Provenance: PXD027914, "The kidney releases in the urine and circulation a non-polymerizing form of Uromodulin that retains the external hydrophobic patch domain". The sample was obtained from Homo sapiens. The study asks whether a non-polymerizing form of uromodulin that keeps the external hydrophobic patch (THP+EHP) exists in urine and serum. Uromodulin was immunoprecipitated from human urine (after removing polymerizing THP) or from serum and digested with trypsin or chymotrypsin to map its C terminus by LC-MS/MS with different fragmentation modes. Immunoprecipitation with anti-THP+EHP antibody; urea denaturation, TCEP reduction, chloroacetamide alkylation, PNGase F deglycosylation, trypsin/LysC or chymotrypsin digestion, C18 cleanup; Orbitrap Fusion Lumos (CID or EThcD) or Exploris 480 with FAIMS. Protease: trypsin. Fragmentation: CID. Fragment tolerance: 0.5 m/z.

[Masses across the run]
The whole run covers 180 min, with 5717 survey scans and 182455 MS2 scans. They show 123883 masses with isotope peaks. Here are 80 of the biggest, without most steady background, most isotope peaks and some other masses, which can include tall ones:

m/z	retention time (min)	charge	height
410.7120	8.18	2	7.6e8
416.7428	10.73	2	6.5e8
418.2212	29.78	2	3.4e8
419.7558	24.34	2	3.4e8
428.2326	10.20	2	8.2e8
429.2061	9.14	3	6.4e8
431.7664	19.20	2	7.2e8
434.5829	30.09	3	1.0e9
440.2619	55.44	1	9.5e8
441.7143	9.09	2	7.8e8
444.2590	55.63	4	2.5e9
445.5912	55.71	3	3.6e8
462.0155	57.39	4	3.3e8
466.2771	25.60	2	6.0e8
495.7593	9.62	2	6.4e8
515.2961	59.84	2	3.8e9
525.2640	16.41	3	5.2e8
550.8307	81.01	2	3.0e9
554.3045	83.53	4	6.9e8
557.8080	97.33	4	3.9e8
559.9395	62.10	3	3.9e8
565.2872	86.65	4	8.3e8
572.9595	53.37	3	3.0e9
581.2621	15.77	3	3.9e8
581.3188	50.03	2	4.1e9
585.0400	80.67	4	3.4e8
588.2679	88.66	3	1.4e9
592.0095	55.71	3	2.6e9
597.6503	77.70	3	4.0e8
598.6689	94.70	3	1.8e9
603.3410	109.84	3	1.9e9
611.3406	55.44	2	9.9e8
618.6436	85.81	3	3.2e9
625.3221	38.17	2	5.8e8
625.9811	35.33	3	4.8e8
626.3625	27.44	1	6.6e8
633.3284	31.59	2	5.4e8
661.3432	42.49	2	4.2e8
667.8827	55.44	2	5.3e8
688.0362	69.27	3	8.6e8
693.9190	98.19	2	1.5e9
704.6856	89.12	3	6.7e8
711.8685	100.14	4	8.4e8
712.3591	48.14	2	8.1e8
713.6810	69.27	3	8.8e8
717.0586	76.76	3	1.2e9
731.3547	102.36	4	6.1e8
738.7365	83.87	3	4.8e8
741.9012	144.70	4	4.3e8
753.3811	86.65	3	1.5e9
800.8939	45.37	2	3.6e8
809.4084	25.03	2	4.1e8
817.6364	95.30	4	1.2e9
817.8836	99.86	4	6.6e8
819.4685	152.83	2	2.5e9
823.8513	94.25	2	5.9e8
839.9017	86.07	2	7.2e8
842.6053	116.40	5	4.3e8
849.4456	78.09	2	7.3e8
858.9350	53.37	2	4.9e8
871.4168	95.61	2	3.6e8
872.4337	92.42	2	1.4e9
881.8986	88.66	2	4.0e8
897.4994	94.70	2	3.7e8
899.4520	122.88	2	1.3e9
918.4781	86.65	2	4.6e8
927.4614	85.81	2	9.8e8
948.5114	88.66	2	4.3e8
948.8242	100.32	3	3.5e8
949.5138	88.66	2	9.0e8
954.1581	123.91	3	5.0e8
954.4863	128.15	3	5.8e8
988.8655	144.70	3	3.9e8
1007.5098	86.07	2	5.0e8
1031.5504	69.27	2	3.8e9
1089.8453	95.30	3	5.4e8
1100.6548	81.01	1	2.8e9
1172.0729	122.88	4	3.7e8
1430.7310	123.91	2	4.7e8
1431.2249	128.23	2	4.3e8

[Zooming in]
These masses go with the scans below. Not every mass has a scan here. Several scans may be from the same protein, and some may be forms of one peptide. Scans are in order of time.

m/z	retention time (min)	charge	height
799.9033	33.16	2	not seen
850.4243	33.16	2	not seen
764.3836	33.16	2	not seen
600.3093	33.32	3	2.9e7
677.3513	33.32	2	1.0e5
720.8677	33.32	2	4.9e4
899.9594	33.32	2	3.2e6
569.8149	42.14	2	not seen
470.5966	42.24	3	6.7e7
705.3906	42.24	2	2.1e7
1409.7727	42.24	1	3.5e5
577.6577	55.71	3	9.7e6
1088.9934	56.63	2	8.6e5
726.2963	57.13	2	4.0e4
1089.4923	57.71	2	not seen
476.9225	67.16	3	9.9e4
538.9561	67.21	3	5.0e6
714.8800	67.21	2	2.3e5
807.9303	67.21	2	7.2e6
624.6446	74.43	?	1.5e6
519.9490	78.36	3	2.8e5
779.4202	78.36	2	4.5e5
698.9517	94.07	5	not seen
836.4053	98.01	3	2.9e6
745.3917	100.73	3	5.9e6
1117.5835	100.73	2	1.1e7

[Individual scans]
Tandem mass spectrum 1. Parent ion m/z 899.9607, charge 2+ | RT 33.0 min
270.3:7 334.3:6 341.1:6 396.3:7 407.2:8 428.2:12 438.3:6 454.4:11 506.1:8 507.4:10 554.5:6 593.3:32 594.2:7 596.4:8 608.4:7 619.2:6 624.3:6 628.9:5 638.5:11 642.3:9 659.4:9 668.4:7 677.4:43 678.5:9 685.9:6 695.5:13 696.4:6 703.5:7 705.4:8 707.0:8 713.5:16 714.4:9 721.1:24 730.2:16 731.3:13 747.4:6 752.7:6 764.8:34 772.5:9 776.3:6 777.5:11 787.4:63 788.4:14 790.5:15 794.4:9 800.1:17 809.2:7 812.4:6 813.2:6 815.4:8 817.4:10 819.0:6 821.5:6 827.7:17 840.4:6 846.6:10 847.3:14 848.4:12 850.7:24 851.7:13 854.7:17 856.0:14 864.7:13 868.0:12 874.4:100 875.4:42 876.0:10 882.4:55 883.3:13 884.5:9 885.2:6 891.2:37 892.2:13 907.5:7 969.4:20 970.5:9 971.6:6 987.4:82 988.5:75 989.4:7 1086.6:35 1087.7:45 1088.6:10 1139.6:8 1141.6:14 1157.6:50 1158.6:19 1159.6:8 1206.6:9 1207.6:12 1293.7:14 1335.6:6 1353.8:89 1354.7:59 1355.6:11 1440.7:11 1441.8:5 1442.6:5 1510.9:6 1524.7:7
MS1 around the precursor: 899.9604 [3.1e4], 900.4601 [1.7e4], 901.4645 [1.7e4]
Peak annotations:
506.1: y4
593.3: y5
787.4: y7
874.4: y8
987.4: y9
1086.6: y10
1157.6: y11
628.9: y12^2+
1353.8: y13
677.4: y13^2+
1440.7: y14
721.1: y14^2+
764.8: y15^2+
800.1: y16^2+
850.7: y17^2+
642.3: b7
713.5: b8
812.4: b9
1206.6: b13
1293.7: b14
1524.7: b16
1139.6: y11-H2O
668.4: y13-H2O^2+
341.1: b4-H2O
428.2: b5-H2O
624.3: b7-H2O
695.5: b8-H2O
794.4: b9-H2O
907.5: b10-H2O
891.2: p-H2O^2+
594.2: y5 isotope
714.4: b8 isotope
788.4: y7 isotope
875.4: y8 isotope
1158.6: y11 isotope
1354.7: y13 isotope
1441.8: y14 isotope
Candidate: VTASSPVAVLSGHSC[Carbamidomethyl]AQK
Confidence in the match: very strong, 99%
Source protein: IgGFc-binding protein (FCGBP, Q9Y6R7)

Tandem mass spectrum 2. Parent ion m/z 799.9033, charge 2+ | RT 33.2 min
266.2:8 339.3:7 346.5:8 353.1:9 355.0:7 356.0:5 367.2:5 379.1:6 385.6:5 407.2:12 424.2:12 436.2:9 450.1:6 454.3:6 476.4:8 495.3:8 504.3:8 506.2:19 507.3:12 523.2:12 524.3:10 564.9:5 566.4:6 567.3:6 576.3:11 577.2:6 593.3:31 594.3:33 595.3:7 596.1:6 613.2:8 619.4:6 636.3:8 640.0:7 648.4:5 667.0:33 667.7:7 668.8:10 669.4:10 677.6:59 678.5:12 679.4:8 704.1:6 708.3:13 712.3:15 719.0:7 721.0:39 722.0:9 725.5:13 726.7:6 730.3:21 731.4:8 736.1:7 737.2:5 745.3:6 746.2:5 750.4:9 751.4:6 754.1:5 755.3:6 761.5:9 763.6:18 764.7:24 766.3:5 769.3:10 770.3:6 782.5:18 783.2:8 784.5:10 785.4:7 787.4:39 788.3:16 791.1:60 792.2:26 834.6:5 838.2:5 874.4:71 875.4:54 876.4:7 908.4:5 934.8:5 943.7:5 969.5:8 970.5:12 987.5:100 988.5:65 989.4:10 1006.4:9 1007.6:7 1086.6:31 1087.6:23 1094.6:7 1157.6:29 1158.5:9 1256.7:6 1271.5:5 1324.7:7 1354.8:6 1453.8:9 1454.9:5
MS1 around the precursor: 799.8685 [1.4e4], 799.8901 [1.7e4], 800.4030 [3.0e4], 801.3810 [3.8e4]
Compared with scan 1, this peptide measures about 200.11 Da lighter. The peaks in common include that scan's y7, y8, y9, y10, y11, y13^2+, y14^2+ and y15^2+. Moved by the same mass: scan 1's b13 to 1006.4 (b11 here), b16 to 1324.7 (b14 here).
Peak annotations:
506.2: y4
593.3: y5
730.3: y6
787.4: y7
874.4: y8
987.5: y9
1086.6: y10
1157.6: y11
1256.7: y12
677.6: y13^2+
721.0: y14^2+
764.7: y15^2+
725.5: b8
1006.4: b11
1324.7: b14
576.3: y5-NH3
769.3: y7-H2O
969.5: y9-H2O
970.5: y9-NH3
424.2: b5-H2O
495.3: b6-H2O
594.3: b7-H2O
791.1: p-H2O^2+
595.3: b7-H2O isotope
726.7: b8 isotope
731.4: y6 isotope
788.3: y7 isotope
988.5: y9 isotope
1007.6: b11 isotope
1087.6: y10 isotope
1158.5: y11 isotope
Candidate: ASSPVAVLSGHSC[Carbamidomethyl]AQK
Confidence in the match: very strong, 99%
Source protein: IgGFc-binding protein (FCGBP, Q9Y6R7)

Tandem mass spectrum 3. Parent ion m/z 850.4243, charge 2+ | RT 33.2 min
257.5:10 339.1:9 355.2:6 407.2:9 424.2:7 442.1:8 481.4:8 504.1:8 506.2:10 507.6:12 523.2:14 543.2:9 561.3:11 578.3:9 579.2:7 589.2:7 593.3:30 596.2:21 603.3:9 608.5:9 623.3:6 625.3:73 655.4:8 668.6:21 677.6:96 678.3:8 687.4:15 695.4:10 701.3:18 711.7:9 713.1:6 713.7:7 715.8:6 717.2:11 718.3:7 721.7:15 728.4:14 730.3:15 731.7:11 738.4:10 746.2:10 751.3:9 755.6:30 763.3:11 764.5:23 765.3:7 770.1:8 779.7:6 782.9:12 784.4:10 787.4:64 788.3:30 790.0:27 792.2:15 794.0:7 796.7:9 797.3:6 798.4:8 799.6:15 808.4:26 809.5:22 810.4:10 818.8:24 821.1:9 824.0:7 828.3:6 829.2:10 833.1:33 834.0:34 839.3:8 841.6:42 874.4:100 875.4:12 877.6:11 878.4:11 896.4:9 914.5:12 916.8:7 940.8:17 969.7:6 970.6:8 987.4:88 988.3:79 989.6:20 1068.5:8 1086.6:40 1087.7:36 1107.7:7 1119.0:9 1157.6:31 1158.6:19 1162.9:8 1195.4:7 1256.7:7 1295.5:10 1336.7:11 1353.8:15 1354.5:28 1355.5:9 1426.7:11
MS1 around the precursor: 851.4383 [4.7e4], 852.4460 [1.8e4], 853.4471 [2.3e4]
Relative to scan 1, the neutral mass is about 99.07 Da lighter. Recurring here: scan 1's y7, y8, y9, y10, y11, y13, y13^2+ and y15^2+. Shifted by that mass: that scan's b7 to 543.2 (b6 here), b13 to 1107.7 (b12 here).
Peak annotations:
506.2: y4
593.3: y5
730.3: y6
787.4: y7
874.4: y8
987.4: y9
1086.6: y10
1157.6: y11
1256.7: y12
1353.8: y13
677.6: y13^2+
764.5: y15^2+
543.2: b6
970.6: b11
1107.7: b12
1354.5: b14
596.2: b7-H2O
695.4: b8-H2O
808.4: b9-H2O
798.4: a9
1336.7: b14-H2O or y13-NH3
841.6: p-H2O^2+
788.3: y7 isotope
875.4: y8 isotope
1158.6: y11 isotope
1355.5: b14 isotope
Candidate: TASSPVAVLSGHSC[Carbamidomethyl]AQK
Confidence in the match: very strong, 99%
Source protein: IgGFc-binding protein (FCGBP, Q9Y6R7)

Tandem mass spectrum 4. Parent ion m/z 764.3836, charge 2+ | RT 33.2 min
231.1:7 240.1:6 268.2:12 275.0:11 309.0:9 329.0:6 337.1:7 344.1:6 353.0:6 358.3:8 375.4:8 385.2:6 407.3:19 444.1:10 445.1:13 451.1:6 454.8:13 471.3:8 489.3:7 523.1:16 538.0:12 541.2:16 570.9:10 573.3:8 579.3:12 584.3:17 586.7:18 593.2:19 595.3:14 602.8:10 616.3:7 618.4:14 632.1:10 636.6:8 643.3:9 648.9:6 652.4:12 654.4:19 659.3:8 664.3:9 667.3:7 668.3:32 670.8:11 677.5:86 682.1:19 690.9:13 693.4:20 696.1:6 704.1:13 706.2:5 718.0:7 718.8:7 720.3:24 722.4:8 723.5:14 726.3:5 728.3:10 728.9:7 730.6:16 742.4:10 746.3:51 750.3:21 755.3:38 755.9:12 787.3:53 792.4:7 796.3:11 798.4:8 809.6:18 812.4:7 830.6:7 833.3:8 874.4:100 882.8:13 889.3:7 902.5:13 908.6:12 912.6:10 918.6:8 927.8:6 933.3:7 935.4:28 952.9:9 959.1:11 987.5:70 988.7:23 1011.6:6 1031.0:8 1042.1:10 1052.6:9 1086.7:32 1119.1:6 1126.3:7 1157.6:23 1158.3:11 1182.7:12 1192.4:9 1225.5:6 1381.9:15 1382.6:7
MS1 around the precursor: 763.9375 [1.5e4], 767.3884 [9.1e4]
Compared with scan 2, the neutral mass is about 71.04 Da lighter. The peaks in common include that scan's y5, y6, y7, y8, y9, y10, y11 and y13^2+. Shifted by that mass: that scan's b8 to 654.4 (b7 here), b11 to 935.4 (b10 here).
Peak annotations:
275.0: y2
593.2: y5
730.6: y6
787.3: y7
874.4: y8
987.5: y9
1086.7: y10
1157.6: y11
579.3: y11^2+
677.5: y13^2+
541.2: b6
654.4: b7
798.4: b9
935.4: b10
1182.7: b12
329.0: y3-NH3
489.3: y4-NH3
668.3: y13-H2O^2+
723.5: b8-H2O
1225.5: a13
755.3: p-H2O^2+
988.7: y9 isotope
Candidate: SSPVAVLSGHSC[Carbamidomethyl]AQK
Confidence in the match: very strong, 99%
Source protein: IgGFc-binding protein (FCGBP, Q9Y6R7)

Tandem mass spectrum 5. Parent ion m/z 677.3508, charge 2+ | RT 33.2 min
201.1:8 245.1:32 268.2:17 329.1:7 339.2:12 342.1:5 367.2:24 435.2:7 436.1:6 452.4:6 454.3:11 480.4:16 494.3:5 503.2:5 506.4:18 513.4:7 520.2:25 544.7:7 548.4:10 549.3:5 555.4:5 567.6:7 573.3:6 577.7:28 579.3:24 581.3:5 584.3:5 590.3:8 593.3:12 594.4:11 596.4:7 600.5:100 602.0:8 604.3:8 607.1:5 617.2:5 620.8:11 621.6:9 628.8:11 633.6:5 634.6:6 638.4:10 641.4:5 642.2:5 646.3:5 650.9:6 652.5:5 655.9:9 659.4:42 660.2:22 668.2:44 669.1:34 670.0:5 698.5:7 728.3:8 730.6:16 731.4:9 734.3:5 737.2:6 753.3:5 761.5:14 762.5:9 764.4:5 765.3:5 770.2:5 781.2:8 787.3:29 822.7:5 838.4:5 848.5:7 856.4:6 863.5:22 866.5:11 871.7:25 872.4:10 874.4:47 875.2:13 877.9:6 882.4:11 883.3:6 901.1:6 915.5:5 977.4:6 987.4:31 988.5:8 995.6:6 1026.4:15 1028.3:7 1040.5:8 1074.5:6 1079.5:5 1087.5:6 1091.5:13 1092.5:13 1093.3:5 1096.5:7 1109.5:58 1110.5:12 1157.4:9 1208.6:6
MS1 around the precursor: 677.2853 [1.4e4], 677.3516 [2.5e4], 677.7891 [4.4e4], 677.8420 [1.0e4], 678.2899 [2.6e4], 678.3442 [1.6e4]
Against scan 4, the neutral mass is about 174.07 Da lighter. The peaks in common include that scan's y5, y6, y7, y8, y9, y11 and y11^2+. Moved by the same mass: scan 4's b6 to 367.2 (b4 here), b7 to 480.4 (b5 here), b10 to 761.5 (b8 here).
Peak annotations:
506.4: y4
593.3: y5
730.6: y6
787.3: y7
874.4: y8
987.4: y9
1157.4: y11
579.3: y11^2+
628.8: y12^2+
268.2: b3
367.2: b4
480.4: b5
761.5: b8
848.5: b9
1079.5: b11
856.4: y8-H2O
339.2: a4
452.4: a5
668.2: p-H2O^2+
731.4: y6 isotope
762.5: b8 isotope
875.2: y8 isotope
988.5: y9 isotope
Candidate: PVAVLSGHSC[Carbamidomethyl]AQK
Confidence in the match: very strong, 99%
Source protein: IgGFc-binding protein (FCGBP, Q9Y6R7)

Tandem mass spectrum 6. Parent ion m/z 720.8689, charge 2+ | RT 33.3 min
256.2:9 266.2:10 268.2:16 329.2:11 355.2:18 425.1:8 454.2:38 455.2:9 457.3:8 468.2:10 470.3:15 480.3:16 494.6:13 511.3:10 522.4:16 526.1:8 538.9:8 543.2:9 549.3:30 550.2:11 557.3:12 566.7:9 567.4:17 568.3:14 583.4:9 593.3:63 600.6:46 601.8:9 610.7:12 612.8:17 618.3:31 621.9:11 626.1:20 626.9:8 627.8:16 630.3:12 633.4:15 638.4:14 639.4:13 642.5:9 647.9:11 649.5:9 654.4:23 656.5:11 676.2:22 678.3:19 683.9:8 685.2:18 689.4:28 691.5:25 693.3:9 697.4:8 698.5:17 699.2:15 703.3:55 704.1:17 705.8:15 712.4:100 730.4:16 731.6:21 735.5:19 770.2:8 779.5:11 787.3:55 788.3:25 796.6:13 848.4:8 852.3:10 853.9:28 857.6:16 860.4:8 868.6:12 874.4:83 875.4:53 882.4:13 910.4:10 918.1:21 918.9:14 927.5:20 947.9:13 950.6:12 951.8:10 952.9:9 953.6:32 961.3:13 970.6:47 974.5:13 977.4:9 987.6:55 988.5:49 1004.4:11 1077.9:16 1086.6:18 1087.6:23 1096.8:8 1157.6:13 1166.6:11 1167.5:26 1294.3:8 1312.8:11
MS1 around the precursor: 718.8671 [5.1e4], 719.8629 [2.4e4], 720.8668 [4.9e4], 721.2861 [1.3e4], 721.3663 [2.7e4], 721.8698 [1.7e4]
Relative to scan 4, this peptide measures about 87.03 Da lighter. The peaks in common include that scan's y5, y6, y7, y8, y9, y10 and y11. Moved by the same mass: scan 4's b6 to 454.2 (b5 here), b7 to 567.4 (b6 here), b10 to 848.4 (b9 here).
Peak annotations:
593.3: y5
730.4: y6
787.3: y7
874.4: y8
987.6: y9
1086.6: y10
1157.6: y11
355.2: b4
454.2: b5
567.4: b6
654.4: b7
848.4: b9
1166.6: b12
770.2: y7-NH3
266.2: b3-H2O
549.3: b6-H2O
256.2: a3
455.2: b5 isotope
550.2: b6-H2O isotope
788.3: y7 isotope
875.4: y8 isotope
Candidate: SPVAVLSGHSC[Carbamidomethyl]AQK
Confidence in the match: very strong, 99%
Source protein: IgGFc-binding protein (FCGBP, Q9Y6R7)

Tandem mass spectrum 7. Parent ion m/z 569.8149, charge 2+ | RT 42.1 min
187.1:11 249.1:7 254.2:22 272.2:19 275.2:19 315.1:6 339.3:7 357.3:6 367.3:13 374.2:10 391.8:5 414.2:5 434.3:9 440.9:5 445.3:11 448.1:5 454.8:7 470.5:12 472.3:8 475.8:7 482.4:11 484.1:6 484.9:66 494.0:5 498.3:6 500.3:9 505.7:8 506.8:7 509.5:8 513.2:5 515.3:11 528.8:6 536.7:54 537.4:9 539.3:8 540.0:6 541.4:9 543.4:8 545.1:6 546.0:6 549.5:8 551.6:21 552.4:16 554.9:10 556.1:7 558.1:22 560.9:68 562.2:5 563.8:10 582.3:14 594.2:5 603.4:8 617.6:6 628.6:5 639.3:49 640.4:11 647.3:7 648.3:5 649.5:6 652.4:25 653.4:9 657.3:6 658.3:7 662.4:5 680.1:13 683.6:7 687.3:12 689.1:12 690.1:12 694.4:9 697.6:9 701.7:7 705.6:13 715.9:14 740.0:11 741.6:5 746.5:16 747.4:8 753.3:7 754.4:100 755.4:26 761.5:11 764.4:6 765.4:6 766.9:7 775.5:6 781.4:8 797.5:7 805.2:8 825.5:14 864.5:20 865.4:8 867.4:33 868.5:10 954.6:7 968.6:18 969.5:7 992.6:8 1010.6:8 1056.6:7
Peak annotations:
275.2: y3
374.2: y4
445.3: y5
582.3: y6
639.3: y7
754.4: y8
867.4: y9
434.3: y9^2+
968.6: y10
484.9: y10^2+
541.4: y11^2+
272.2: b3
500.3: b5
694.4: b7
765.4: b8
864.5: b9
992.6: b11
254.2: b3-H2O
367.3: b4-H2O
539.3: b6-H2O
472.3: a5
560.9: p-H2O^2+
640.4: y7 isotope
755.4: y8 isotope
865.4: b9 isotope
868.5: y9 isotope
969.5: y10 isotope
Candidate: GLTIDGHAVGAK
Confidence in the match: very strong, 99%
Source protein: IgGFc-binding protein (FCGBP, Q9Y6R7)

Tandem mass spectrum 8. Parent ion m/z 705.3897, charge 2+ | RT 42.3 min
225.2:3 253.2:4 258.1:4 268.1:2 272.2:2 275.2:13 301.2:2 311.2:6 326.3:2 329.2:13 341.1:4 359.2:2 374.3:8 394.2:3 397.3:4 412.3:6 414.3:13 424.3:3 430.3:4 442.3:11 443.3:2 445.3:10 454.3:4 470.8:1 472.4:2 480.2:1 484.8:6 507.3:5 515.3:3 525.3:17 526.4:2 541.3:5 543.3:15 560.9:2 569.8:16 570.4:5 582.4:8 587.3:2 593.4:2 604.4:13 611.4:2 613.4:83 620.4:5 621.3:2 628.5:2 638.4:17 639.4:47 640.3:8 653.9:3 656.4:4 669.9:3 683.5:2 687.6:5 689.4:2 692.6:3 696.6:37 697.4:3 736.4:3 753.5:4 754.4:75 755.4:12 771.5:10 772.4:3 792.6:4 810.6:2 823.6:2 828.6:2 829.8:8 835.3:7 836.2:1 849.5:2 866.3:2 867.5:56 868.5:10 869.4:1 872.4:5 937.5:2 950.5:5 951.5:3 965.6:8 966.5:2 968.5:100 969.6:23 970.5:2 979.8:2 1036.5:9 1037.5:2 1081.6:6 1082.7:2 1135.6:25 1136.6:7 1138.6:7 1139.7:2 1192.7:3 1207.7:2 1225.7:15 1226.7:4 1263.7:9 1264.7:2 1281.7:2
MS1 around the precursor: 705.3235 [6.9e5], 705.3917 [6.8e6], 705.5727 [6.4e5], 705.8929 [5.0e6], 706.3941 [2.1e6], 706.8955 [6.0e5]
Against scan 7, the neutral mass is about 271.15 Da heavier. The peaks in common include scan 7's y5, y6, y7, y8, y9, y10, y10^2+ and y11^2+. Moved by the same mass: scan 7's b3 to 543.3 (b6 here), b5 to 771.5 (b8 here), b7 to 965.6 (b10 here), b8 to 1036.5 (b11 here), b9 to 1135.6 (b12 here).
Peak annotations:
275.2: y3
374.3: y4
445.3: y5
582.4: y6
639.4: y7
754.4: y8
867.5: y9
968.5: y10
484.8: y10^2+
1081.6: y11
541.3: y11^2+
1138.6: y12
569.8: y12^2+
1225.7: y13
613.4: y13^2+
669.9: y14^2+
272.2: b3
329.2: b4
442.3: b5
543.3: b6
656.4: b7
771.5: b8
965.6: b10
1036.5: b11
1135.6: b12
1192.7: b13
1263.7: b14
258.1: y3-NH3
736.4: y8-H2O
849.5: y9-H2O
950.5: y10-H2O
1207.7: y13-H2O
604.4: y13-H2O^2+
311.2: b4-H2O
424.3: b5-H2O
525.3: b6-H2O
638.4: b7-H2O
753.5: b8-H2O
301.2: a4
414.3: a5
515.3: a6
696.6: p-H2O^2+
443.3: b5 isotope
526.4: b6-H2O isotope
640.3: y7 isotope
755.4: y8 isotope
772.4: b8 isotope
868.5: y9 isotope
966.5: b10 isotope
969.6: y10 isotope
1037.5: b11 isotope
1082.7: y11 isotope
1136.6: b12 isotope
1139.7: y12 isotope
1226.7: y13 isotope
1264.7: b14 isotope
Candidate: AISGLTIDGHAVGAK
Confidence in the match: very strong, 99%
Source protein: IgGFc-binding protein (FCGBP, Q9Y6R7)

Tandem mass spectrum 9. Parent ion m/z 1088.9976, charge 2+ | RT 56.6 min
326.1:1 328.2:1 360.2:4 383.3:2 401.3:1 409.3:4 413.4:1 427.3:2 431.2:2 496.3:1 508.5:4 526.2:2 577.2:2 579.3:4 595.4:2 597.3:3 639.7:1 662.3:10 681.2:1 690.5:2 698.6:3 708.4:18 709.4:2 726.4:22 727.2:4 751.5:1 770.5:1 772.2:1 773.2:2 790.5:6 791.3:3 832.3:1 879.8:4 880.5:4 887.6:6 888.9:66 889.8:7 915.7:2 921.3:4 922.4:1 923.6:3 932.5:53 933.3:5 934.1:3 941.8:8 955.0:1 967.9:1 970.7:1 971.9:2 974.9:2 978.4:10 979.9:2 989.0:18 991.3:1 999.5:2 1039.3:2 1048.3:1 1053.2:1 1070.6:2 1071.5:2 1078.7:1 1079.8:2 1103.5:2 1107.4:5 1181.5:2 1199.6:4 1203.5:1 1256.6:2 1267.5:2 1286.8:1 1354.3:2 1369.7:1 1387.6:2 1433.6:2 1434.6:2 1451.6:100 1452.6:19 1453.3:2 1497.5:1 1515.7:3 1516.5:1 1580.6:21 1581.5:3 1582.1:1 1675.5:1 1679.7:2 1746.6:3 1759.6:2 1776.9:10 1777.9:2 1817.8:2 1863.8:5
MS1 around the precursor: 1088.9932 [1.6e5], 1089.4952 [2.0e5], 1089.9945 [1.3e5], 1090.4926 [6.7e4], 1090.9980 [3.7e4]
Peak annotations:
360.2: y3
662.3: y6
921.3: y8
978.4: y9
1107.4: y10
1267.5: y11
1451.6: y13
1580.6: y14
1776.9: y16
888.9: y16^2+
1863.8: y17
932.5: y17^2+
989.0: y18^2+
597.3: b6
726.4: b7
1070.6: b10
1199.6: b11
1256.6: b12
1387.6: b13
1515.7: b14
1817.8: b17
1433.6: y13-H2O
923.6: y17-H2O^2+
979.9: y18-H2O^2+
383.3: b4-H2O
579.3: b6-H2O
708.4: b7-H2O
709.4: b7-H2O isotope
922.4: y8 isotope
1452.6: y13 isotope
1516.5: b14 isotope
1581.5: y14 isotope
1777.9: y16 isotope
Candidate: TVLSPVEPSC[Carbamidomethyl]EGMQC[Carbamidomethyl]AAGQR
Confidence in the match: very strong, 99%
Source protein: IgGFc-binding protein (FCGBP, Q9Y6R7)

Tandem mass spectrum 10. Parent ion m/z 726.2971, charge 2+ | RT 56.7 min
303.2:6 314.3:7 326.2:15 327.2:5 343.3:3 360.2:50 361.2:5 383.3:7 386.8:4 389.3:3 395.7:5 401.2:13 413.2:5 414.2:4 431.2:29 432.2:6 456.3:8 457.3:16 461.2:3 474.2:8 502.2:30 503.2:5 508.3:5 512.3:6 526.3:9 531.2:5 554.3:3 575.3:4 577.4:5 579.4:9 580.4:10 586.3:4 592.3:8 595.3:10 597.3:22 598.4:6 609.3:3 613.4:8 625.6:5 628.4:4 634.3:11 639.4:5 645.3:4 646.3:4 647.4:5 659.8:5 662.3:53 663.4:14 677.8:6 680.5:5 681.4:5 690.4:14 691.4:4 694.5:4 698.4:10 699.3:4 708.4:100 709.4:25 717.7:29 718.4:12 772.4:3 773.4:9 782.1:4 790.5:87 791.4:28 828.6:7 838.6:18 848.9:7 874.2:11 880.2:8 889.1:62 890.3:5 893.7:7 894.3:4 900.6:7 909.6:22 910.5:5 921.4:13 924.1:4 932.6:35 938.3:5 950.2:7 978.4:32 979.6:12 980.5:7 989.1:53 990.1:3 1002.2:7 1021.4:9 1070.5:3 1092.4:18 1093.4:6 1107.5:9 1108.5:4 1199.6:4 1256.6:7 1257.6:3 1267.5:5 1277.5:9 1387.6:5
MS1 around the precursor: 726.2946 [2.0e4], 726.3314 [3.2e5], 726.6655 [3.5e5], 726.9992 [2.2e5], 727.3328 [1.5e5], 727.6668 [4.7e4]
Compared with scan 9, this peptide measures about 725.40 Da lighter. Recurring here: that scan's y3, y6, y8, y9, y10 and y11. Shifted by that mass: scan 9's b11 to 474.2 (b4 here), b12 to 531.2 (b5 here), b17 to 1092.4 (b10 here).
Peak annotations:
303.2: y2
360.2: y3
431.2: y4
502.2: y5
662.3: y6
790.5: y7
921.4: y8
461.2: y8^2+
978.4: y9
1107.5: y10
1267.5: y11
634.3: y11^2+
474.2: b4
531.2: b5
1021.4: b9
1092.4: b10
1277.5: b12
343.3: y3-NH3
413.2: y4-H2O
645.3: y6-NH3
456.3: b4-H2O
773.4: y7-NH3 or b7-NH3
361.2: y3 isotope
432.2: y4 isotope
663.4: y6 isotope
791.4: y7 isotope
979.6: y9 isotope
1093.4: b10 isotope
1108.5: y10 isotope
Candidate: PSC[Carbamidomethyl]EGMQC[Carbamidomethyl]AAGQR
Confidence in the match: very strong, 99%
Source protein: IgGFc-binding protein (FCGBP, Q9Y6R7)

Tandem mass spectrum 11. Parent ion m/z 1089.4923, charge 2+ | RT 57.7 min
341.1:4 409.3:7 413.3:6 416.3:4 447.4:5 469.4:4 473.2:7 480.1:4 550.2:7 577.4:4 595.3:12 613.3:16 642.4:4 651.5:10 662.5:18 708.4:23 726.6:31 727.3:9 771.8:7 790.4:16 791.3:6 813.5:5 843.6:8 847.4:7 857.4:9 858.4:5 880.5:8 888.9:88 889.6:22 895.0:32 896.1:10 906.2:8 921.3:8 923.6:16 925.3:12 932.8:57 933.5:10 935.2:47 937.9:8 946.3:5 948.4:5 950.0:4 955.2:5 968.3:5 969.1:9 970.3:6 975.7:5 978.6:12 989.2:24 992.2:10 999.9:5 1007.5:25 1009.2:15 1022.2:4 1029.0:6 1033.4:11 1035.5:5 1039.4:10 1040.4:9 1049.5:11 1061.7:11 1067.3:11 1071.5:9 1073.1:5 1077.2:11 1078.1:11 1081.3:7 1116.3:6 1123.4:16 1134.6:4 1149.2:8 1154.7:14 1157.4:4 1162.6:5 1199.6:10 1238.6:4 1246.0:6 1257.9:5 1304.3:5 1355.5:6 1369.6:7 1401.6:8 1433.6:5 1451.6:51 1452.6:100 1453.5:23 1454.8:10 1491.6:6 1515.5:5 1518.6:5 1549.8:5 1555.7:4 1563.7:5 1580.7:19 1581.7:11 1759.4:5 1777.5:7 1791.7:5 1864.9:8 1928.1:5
Peak annotations:
662.5: y6
790.4: y7
921.3: y8
978.6: y9
1451.6: y13
1580.7: y14
888.9: y16^2+
932.8: y17^2+
989.2: y18^2+
1199.6: b11
413.3: y4-H2O
1433.6: y13-H2O
1563.7: y14-NH3
923.6: y17-H2O^2+
708.4: b7-H2O
1238.6: b12-H2O
1369.6: b13-H2O
726.6: b7 or y13^2+
791.3: y7 isotope
1581.7: y14 isotope
Candidate: TVLSPVEPSC[Carbamidomethyl]EGMQC[Carbamidomethyl]AAGQR with an M+1 precursor
Confidence in the match: strong, 90%
Source protein: IgGFc-binding protein (FCGBP, Q9Y6R7)

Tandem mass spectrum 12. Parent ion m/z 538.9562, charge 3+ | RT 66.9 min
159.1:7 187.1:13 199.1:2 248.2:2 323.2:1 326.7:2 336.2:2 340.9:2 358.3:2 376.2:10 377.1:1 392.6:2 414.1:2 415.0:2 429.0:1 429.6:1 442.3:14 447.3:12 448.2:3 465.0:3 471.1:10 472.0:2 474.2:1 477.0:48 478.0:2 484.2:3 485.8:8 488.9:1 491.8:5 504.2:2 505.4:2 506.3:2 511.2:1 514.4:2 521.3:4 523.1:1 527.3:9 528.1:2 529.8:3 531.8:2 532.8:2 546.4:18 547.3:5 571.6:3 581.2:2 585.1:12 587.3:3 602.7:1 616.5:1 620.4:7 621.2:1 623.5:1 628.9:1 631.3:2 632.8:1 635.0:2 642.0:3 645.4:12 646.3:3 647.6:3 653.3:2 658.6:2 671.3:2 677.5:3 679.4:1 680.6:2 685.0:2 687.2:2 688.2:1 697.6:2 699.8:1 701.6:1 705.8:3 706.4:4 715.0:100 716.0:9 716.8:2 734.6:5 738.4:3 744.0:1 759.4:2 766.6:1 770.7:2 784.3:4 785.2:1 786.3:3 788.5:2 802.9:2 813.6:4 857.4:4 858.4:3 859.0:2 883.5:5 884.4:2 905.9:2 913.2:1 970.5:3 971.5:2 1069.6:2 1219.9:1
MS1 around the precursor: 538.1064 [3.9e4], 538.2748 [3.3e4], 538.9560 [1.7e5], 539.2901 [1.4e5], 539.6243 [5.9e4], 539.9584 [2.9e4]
Peak annotations:
376.2: y3
447.3: y4
546.4: y5
645.4: y6
465.0: y9^2+
715.0: y14^2+
187.1: b2
786.3: b8
857.4: b9
970.5: b10
485.8: b10^2+
585.1: b12^2+
620.4: b13^2+
477.0: b10-H2O^2+
159.1: a2
377.1: y3 isotope
448.2: y4 isotope
547.3: y5 isotope
646.3: y6 isotope
971.5: b10 isotope
Candidate: SVPGC[Carbamidomethyl]EGVALVVAQTK
Confidence in the match: very strong, 99%
Source protein: IgGFc-binding protein (FCGBP, Q9Y6R7)

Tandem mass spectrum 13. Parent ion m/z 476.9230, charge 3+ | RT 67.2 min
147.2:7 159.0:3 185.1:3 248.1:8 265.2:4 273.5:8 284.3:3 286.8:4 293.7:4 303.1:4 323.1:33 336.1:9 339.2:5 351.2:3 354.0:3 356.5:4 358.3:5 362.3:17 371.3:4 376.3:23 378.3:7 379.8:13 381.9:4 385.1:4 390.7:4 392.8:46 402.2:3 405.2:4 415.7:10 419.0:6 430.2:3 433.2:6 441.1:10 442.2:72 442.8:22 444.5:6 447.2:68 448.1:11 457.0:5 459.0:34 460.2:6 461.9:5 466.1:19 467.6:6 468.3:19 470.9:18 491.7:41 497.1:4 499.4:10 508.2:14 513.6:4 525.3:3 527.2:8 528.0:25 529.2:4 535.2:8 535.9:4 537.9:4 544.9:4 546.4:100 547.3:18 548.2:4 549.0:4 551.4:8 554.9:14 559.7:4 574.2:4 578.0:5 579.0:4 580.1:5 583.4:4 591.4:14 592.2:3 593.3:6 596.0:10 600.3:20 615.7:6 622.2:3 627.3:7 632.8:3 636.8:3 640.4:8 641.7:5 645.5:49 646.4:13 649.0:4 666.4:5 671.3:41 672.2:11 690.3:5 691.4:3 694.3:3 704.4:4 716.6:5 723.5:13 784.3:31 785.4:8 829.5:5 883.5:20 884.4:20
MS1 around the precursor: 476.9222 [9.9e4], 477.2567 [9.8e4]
Compared with scan 12, this peptide measures about 186.10 Da lighter. Shared peaks include scan 12's y3, y4, y5 and y6. Moved by the same mass, divided by the ion's charge: scan 12's b8 to 600.3 (b6 here), b9 to 671.3 (b7 here), b10 to 784.3 (b8 here), b10^2+ to 392.8 (b8^2+ here), b12^2+ to 491.7 (b10^2+ here).
Peak annotations:
147.2: y1
248.1: y2
376.3: y3
447.2: y4
546.4: y5
645.5: y6
379.8: y7^2+
829.5: y8
415.7: y8^2+
666.4: y13^2+
600.3: b6
671.3: b7
336.1: b7^2+
784.3: b8
392.8: b8^2+
883.5: b9
442.2: b9^2+
491.7: b10^2+
591.4: b12^2+
470.9: p-H2O^3+
448.1: y4 isotope
547.3: y5 isotope
646.4: y6 isotope
672.2: b7 isotope
785.4: b8 isotope
Candidate: PGC[Carbamidomethyl]EGVALVVAQTK
Confidence in the match: very strong, 99%
Source protein: IgGFc-binding protein (FCGBP, Q9Y6R7)

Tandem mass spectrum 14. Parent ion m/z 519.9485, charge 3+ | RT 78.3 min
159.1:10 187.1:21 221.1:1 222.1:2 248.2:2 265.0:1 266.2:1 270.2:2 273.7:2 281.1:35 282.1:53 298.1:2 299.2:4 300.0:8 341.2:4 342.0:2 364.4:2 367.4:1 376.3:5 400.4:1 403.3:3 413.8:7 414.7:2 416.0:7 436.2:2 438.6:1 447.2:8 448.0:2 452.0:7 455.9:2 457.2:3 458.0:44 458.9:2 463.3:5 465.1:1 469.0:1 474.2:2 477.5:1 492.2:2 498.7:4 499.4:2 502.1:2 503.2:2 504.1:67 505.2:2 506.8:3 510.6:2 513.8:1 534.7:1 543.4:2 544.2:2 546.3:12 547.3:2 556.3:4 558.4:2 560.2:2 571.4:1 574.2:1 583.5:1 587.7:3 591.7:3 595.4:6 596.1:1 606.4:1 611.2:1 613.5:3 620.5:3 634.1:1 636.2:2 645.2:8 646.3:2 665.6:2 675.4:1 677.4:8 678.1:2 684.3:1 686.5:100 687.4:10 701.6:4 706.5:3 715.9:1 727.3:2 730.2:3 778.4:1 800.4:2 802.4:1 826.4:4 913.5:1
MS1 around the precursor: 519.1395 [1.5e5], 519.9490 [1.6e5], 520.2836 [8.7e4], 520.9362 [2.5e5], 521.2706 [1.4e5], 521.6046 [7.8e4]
Compared with scan 12, the neutral mass is about 57.02 Da lighter. The peaks in common include scan 12's b2, y3, y4, y5 and y6. Shifted by that mass, divided by the ion's charge: that scan's b10^2+ to 457.2, y14^2+ to 686.5.
Peak annotations:
248.2: y2
376.3: y3
447.2: y4
546.3: y5
645.2: y6
686.5: y14^2+
187.1: b2
341.2: b4
457.2: b10^2+
506.8: b11^2+
706.5: b15^2+
159.1: a2
448.0: y4 isotope
646.3: y6 isotope
Candidate: SVPGCEGVALVVAQTK
Confidence in the match: very strong, 99%
Source protein: IgGFc-binding protein (FCGBP, Q9Y6R7)

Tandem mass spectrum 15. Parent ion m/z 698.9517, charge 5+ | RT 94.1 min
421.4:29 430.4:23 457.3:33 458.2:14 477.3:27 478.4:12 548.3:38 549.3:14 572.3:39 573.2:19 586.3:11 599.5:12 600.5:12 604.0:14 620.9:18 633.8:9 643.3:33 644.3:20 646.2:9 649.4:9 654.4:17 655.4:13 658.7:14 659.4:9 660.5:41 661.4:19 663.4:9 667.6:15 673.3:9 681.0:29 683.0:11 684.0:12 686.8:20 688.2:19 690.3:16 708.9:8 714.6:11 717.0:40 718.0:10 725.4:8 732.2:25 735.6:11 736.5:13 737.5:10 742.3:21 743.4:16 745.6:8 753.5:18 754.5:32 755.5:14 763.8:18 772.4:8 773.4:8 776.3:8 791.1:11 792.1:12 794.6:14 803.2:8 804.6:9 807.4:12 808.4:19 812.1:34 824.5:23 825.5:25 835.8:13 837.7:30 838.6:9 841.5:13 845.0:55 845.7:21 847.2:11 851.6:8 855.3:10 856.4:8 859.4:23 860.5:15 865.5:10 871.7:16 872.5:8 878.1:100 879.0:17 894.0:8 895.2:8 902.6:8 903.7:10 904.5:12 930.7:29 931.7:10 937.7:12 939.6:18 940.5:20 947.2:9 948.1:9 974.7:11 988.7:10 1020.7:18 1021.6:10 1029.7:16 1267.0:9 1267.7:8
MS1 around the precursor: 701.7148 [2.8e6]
Peak annotations:
477.3: y4
548.3: y5
851.6: y15^2+
930.7: y17^2+
1029.7: y19^2+
604.0: b10^2+
660.5: b11^2+
717.0: b12^2+
812.1: b21^3+
845.0: b22^3+
859.4: y8 or b15^2+
878.1: b23^3+ or y16-H2O^2+
478.4: y4 isotope
549.3: y5 isotope
Candidate: HTTC[Carbamidomethyl]NHVVEQLLPTSAWGTHYVVPTLASQSR with an M+1 precursor
Confidence in the match: weak, 50%
Runners-up: HTTC[Carbamidomethyl]NHVVEQ[Deamidated]LLPTSAWGTHYVVPTLASQSR (very weak, 20%); HTTC[Carbamidomethyl]N[Deamidated]HVVEQLLPTSAWGTHYVVPTLASQSR (very weak, 10%); anything else (very weak, 20%)
Source protein: IgGFc-binding protein (FCGBP, Q9Y6R7)

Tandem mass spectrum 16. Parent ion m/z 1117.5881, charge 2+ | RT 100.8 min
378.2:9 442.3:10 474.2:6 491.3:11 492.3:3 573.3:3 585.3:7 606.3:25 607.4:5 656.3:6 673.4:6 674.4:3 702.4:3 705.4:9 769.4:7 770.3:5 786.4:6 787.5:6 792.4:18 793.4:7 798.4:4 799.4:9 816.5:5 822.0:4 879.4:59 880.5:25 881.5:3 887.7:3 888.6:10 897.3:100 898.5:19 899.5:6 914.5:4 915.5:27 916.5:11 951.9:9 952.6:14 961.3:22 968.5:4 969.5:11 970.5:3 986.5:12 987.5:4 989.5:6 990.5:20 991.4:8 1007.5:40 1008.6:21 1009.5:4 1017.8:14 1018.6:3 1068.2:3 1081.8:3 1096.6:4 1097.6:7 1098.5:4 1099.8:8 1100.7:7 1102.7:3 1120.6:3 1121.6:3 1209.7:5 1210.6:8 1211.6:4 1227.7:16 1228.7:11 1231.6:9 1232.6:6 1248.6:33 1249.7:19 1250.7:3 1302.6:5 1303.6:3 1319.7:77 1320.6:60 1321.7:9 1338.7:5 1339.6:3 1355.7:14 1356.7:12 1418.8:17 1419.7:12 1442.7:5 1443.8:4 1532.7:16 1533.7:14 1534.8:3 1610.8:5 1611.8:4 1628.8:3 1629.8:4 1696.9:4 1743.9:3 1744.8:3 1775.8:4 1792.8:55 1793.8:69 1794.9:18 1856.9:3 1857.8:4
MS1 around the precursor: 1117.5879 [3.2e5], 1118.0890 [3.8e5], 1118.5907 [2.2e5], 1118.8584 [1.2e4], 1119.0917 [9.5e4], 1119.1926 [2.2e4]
Peak annotations:
378.2: y4
491.3: y5
606.3: y6
705.4: y7
792.4: y8
879.4: y9
1007.5: y10
1120.6: y11
1248.6: y12
1319.7: y13
1418.8: y14
1532.7: y15
1792.8: y17
897.3: y17^2+
1017.8: y19^2+
442.3: b4
702.4: b6
816.5: b7
915.5: b8
986.5: b9
1227.7: b11
1355.7: b12
1442.7: b13
1628.8: b15
1743.9: b16
1856.9: b17
474.2: y5-NH3
989.5: y10-H2O
990.5: y10-NH3
1102.7: y11-H2O
1231.6: y12-NH3
1302.6: y13-NH3
1775.8: y17-NH3
798.4: b7-H2O
799.4: b7-NH3
968.5: b9-H2O
969.5: b9-NH3
1096.6: b10-H2O
1097.6: b10-NH3
1209.7: b11-H2O
1210.6: b11-NH3
1338.7: b12-NH3
1610.8: b15-H2O
492.3: y5 isotope
607.4: y6 isotope
793.4: y8 isotope
880.5: y9 isotope
916.5: b8 isotope
970.5: b9-NH3 isotope
987.5: b9 isotope
991.4: y10-NH3 isotope
1008.6: y10 isotope
1098.5: b10-NH3 isotope
1211.6: b11-NH3 isotope
1228.7: b11 isotope
1232.6: y12-NH3 isotope
1249.7: y12 isotope
1303.6: y13-NH3 isotope
1320.6: y13 isotope
1339.6: b12-NH3 isotope
1356.7: b12 isotope
1419.7: y14 isotope
1443.8: b13 isotope
1533.7: y15 isotope
1629.8: b15 isotope
1744.8: b16 isotope
1793.8: y17 isotope
1857.8: b17 isotope
Candidate: VTLQPYNVAQLQSSVDLSGSK
Confidence in the match: very strong, 99%
Source protein: IgGFc-binding protein (FCGBP, Q9Y6R7)

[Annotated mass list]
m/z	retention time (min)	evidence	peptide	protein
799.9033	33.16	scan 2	ASSPVAVLSGHSC[Carbamidomethyl]AQK	FCGBP
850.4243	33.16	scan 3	TASSPVAVLSGHSC[Carbamidomethyl]AQK	FCGBP
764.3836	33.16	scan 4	SSPVAVLSGHSC[Carbamidomethyl]AQK	FCGBP
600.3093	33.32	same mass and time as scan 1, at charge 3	VTASSPVAVLSGHSC[Carbamidomethyl]AQK	FCGBP
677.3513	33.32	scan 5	PVAVLSGHSC[Carbamidomethyl]AQK	FCGBP
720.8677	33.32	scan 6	SPVAVLSGHSC[Carbamidomethyl]AQK	FCGBP
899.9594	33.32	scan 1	VTASSPVAVLSGHSC[Carbamidomethyl]AQK	FCGBP
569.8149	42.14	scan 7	GLTIDGHAVGAK	FCGBP
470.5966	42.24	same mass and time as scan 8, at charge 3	AISGLTIDGHAVGAK	FCGBP
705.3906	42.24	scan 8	AISGLTIDGHAVGAK	FCGBP
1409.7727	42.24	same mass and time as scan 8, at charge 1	AISGLTIDGHAVGAK	FCGBP
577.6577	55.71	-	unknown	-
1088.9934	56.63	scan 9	TVLSPVEPSC[Carbamidomethyl]EGMQC[Carbamidomethyl]AAGQR	FCGBP
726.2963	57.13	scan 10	PSC[Carbamidomethyl]EGMQC[Carbamidomethyl]AAGQR	FCGBP
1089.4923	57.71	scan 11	TVLSPVEPSC[Carbamidomethyl]EGMQC[Carbamidomethyl]AAGQR with an M+1 precursor	FCGBP
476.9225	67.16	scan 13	PGC[Carbamidomethyl]EGVALVVAQTK	FCGBP
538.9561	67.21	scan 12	SVPGC[Carbamidomethyl]EGVALVVAQTK	FCGBP
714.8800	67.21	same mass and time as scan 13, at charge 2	PGC[Carbamidomethyl]EGVALVVAQTK	FCGBP
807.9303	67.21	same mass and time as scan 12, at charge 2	SVPGC[Carbamidomethyl]EGVALVVAQTK	FCGBP
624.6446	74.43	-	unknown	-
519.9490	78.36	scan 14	SVPGCEGVALVVAQTK	FCGBP
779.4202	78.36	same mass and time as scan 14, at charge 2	SVPGCEGVALVVAQTK	FCGBP
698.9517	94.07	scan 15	HTTC[Carbamidomethyl]NHVVEQLLPTSAWGTHYVVPTLASQSR with an M+1 precursor (modification uncertain)	FCGBP
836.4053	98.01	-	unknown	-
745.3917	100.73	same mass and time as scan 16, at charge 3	VTLQPYNVAQLQSSVDLSGSK	FCGBP
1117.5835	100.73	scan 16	VTLQPYNVAQLQSSVDLSGSK	FCGBP

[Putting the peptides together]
- Scans 1, 2, 3, 4, 5, 6, 7, 8, 9, 10, 11, 12, 13, 14, 15 and 16: 14 peptides of IgGFc-binding protein (FCGBP, Q9Y6R7). These scans cover residues 193-262, 350-380 and 435-454 of its 5405 residues.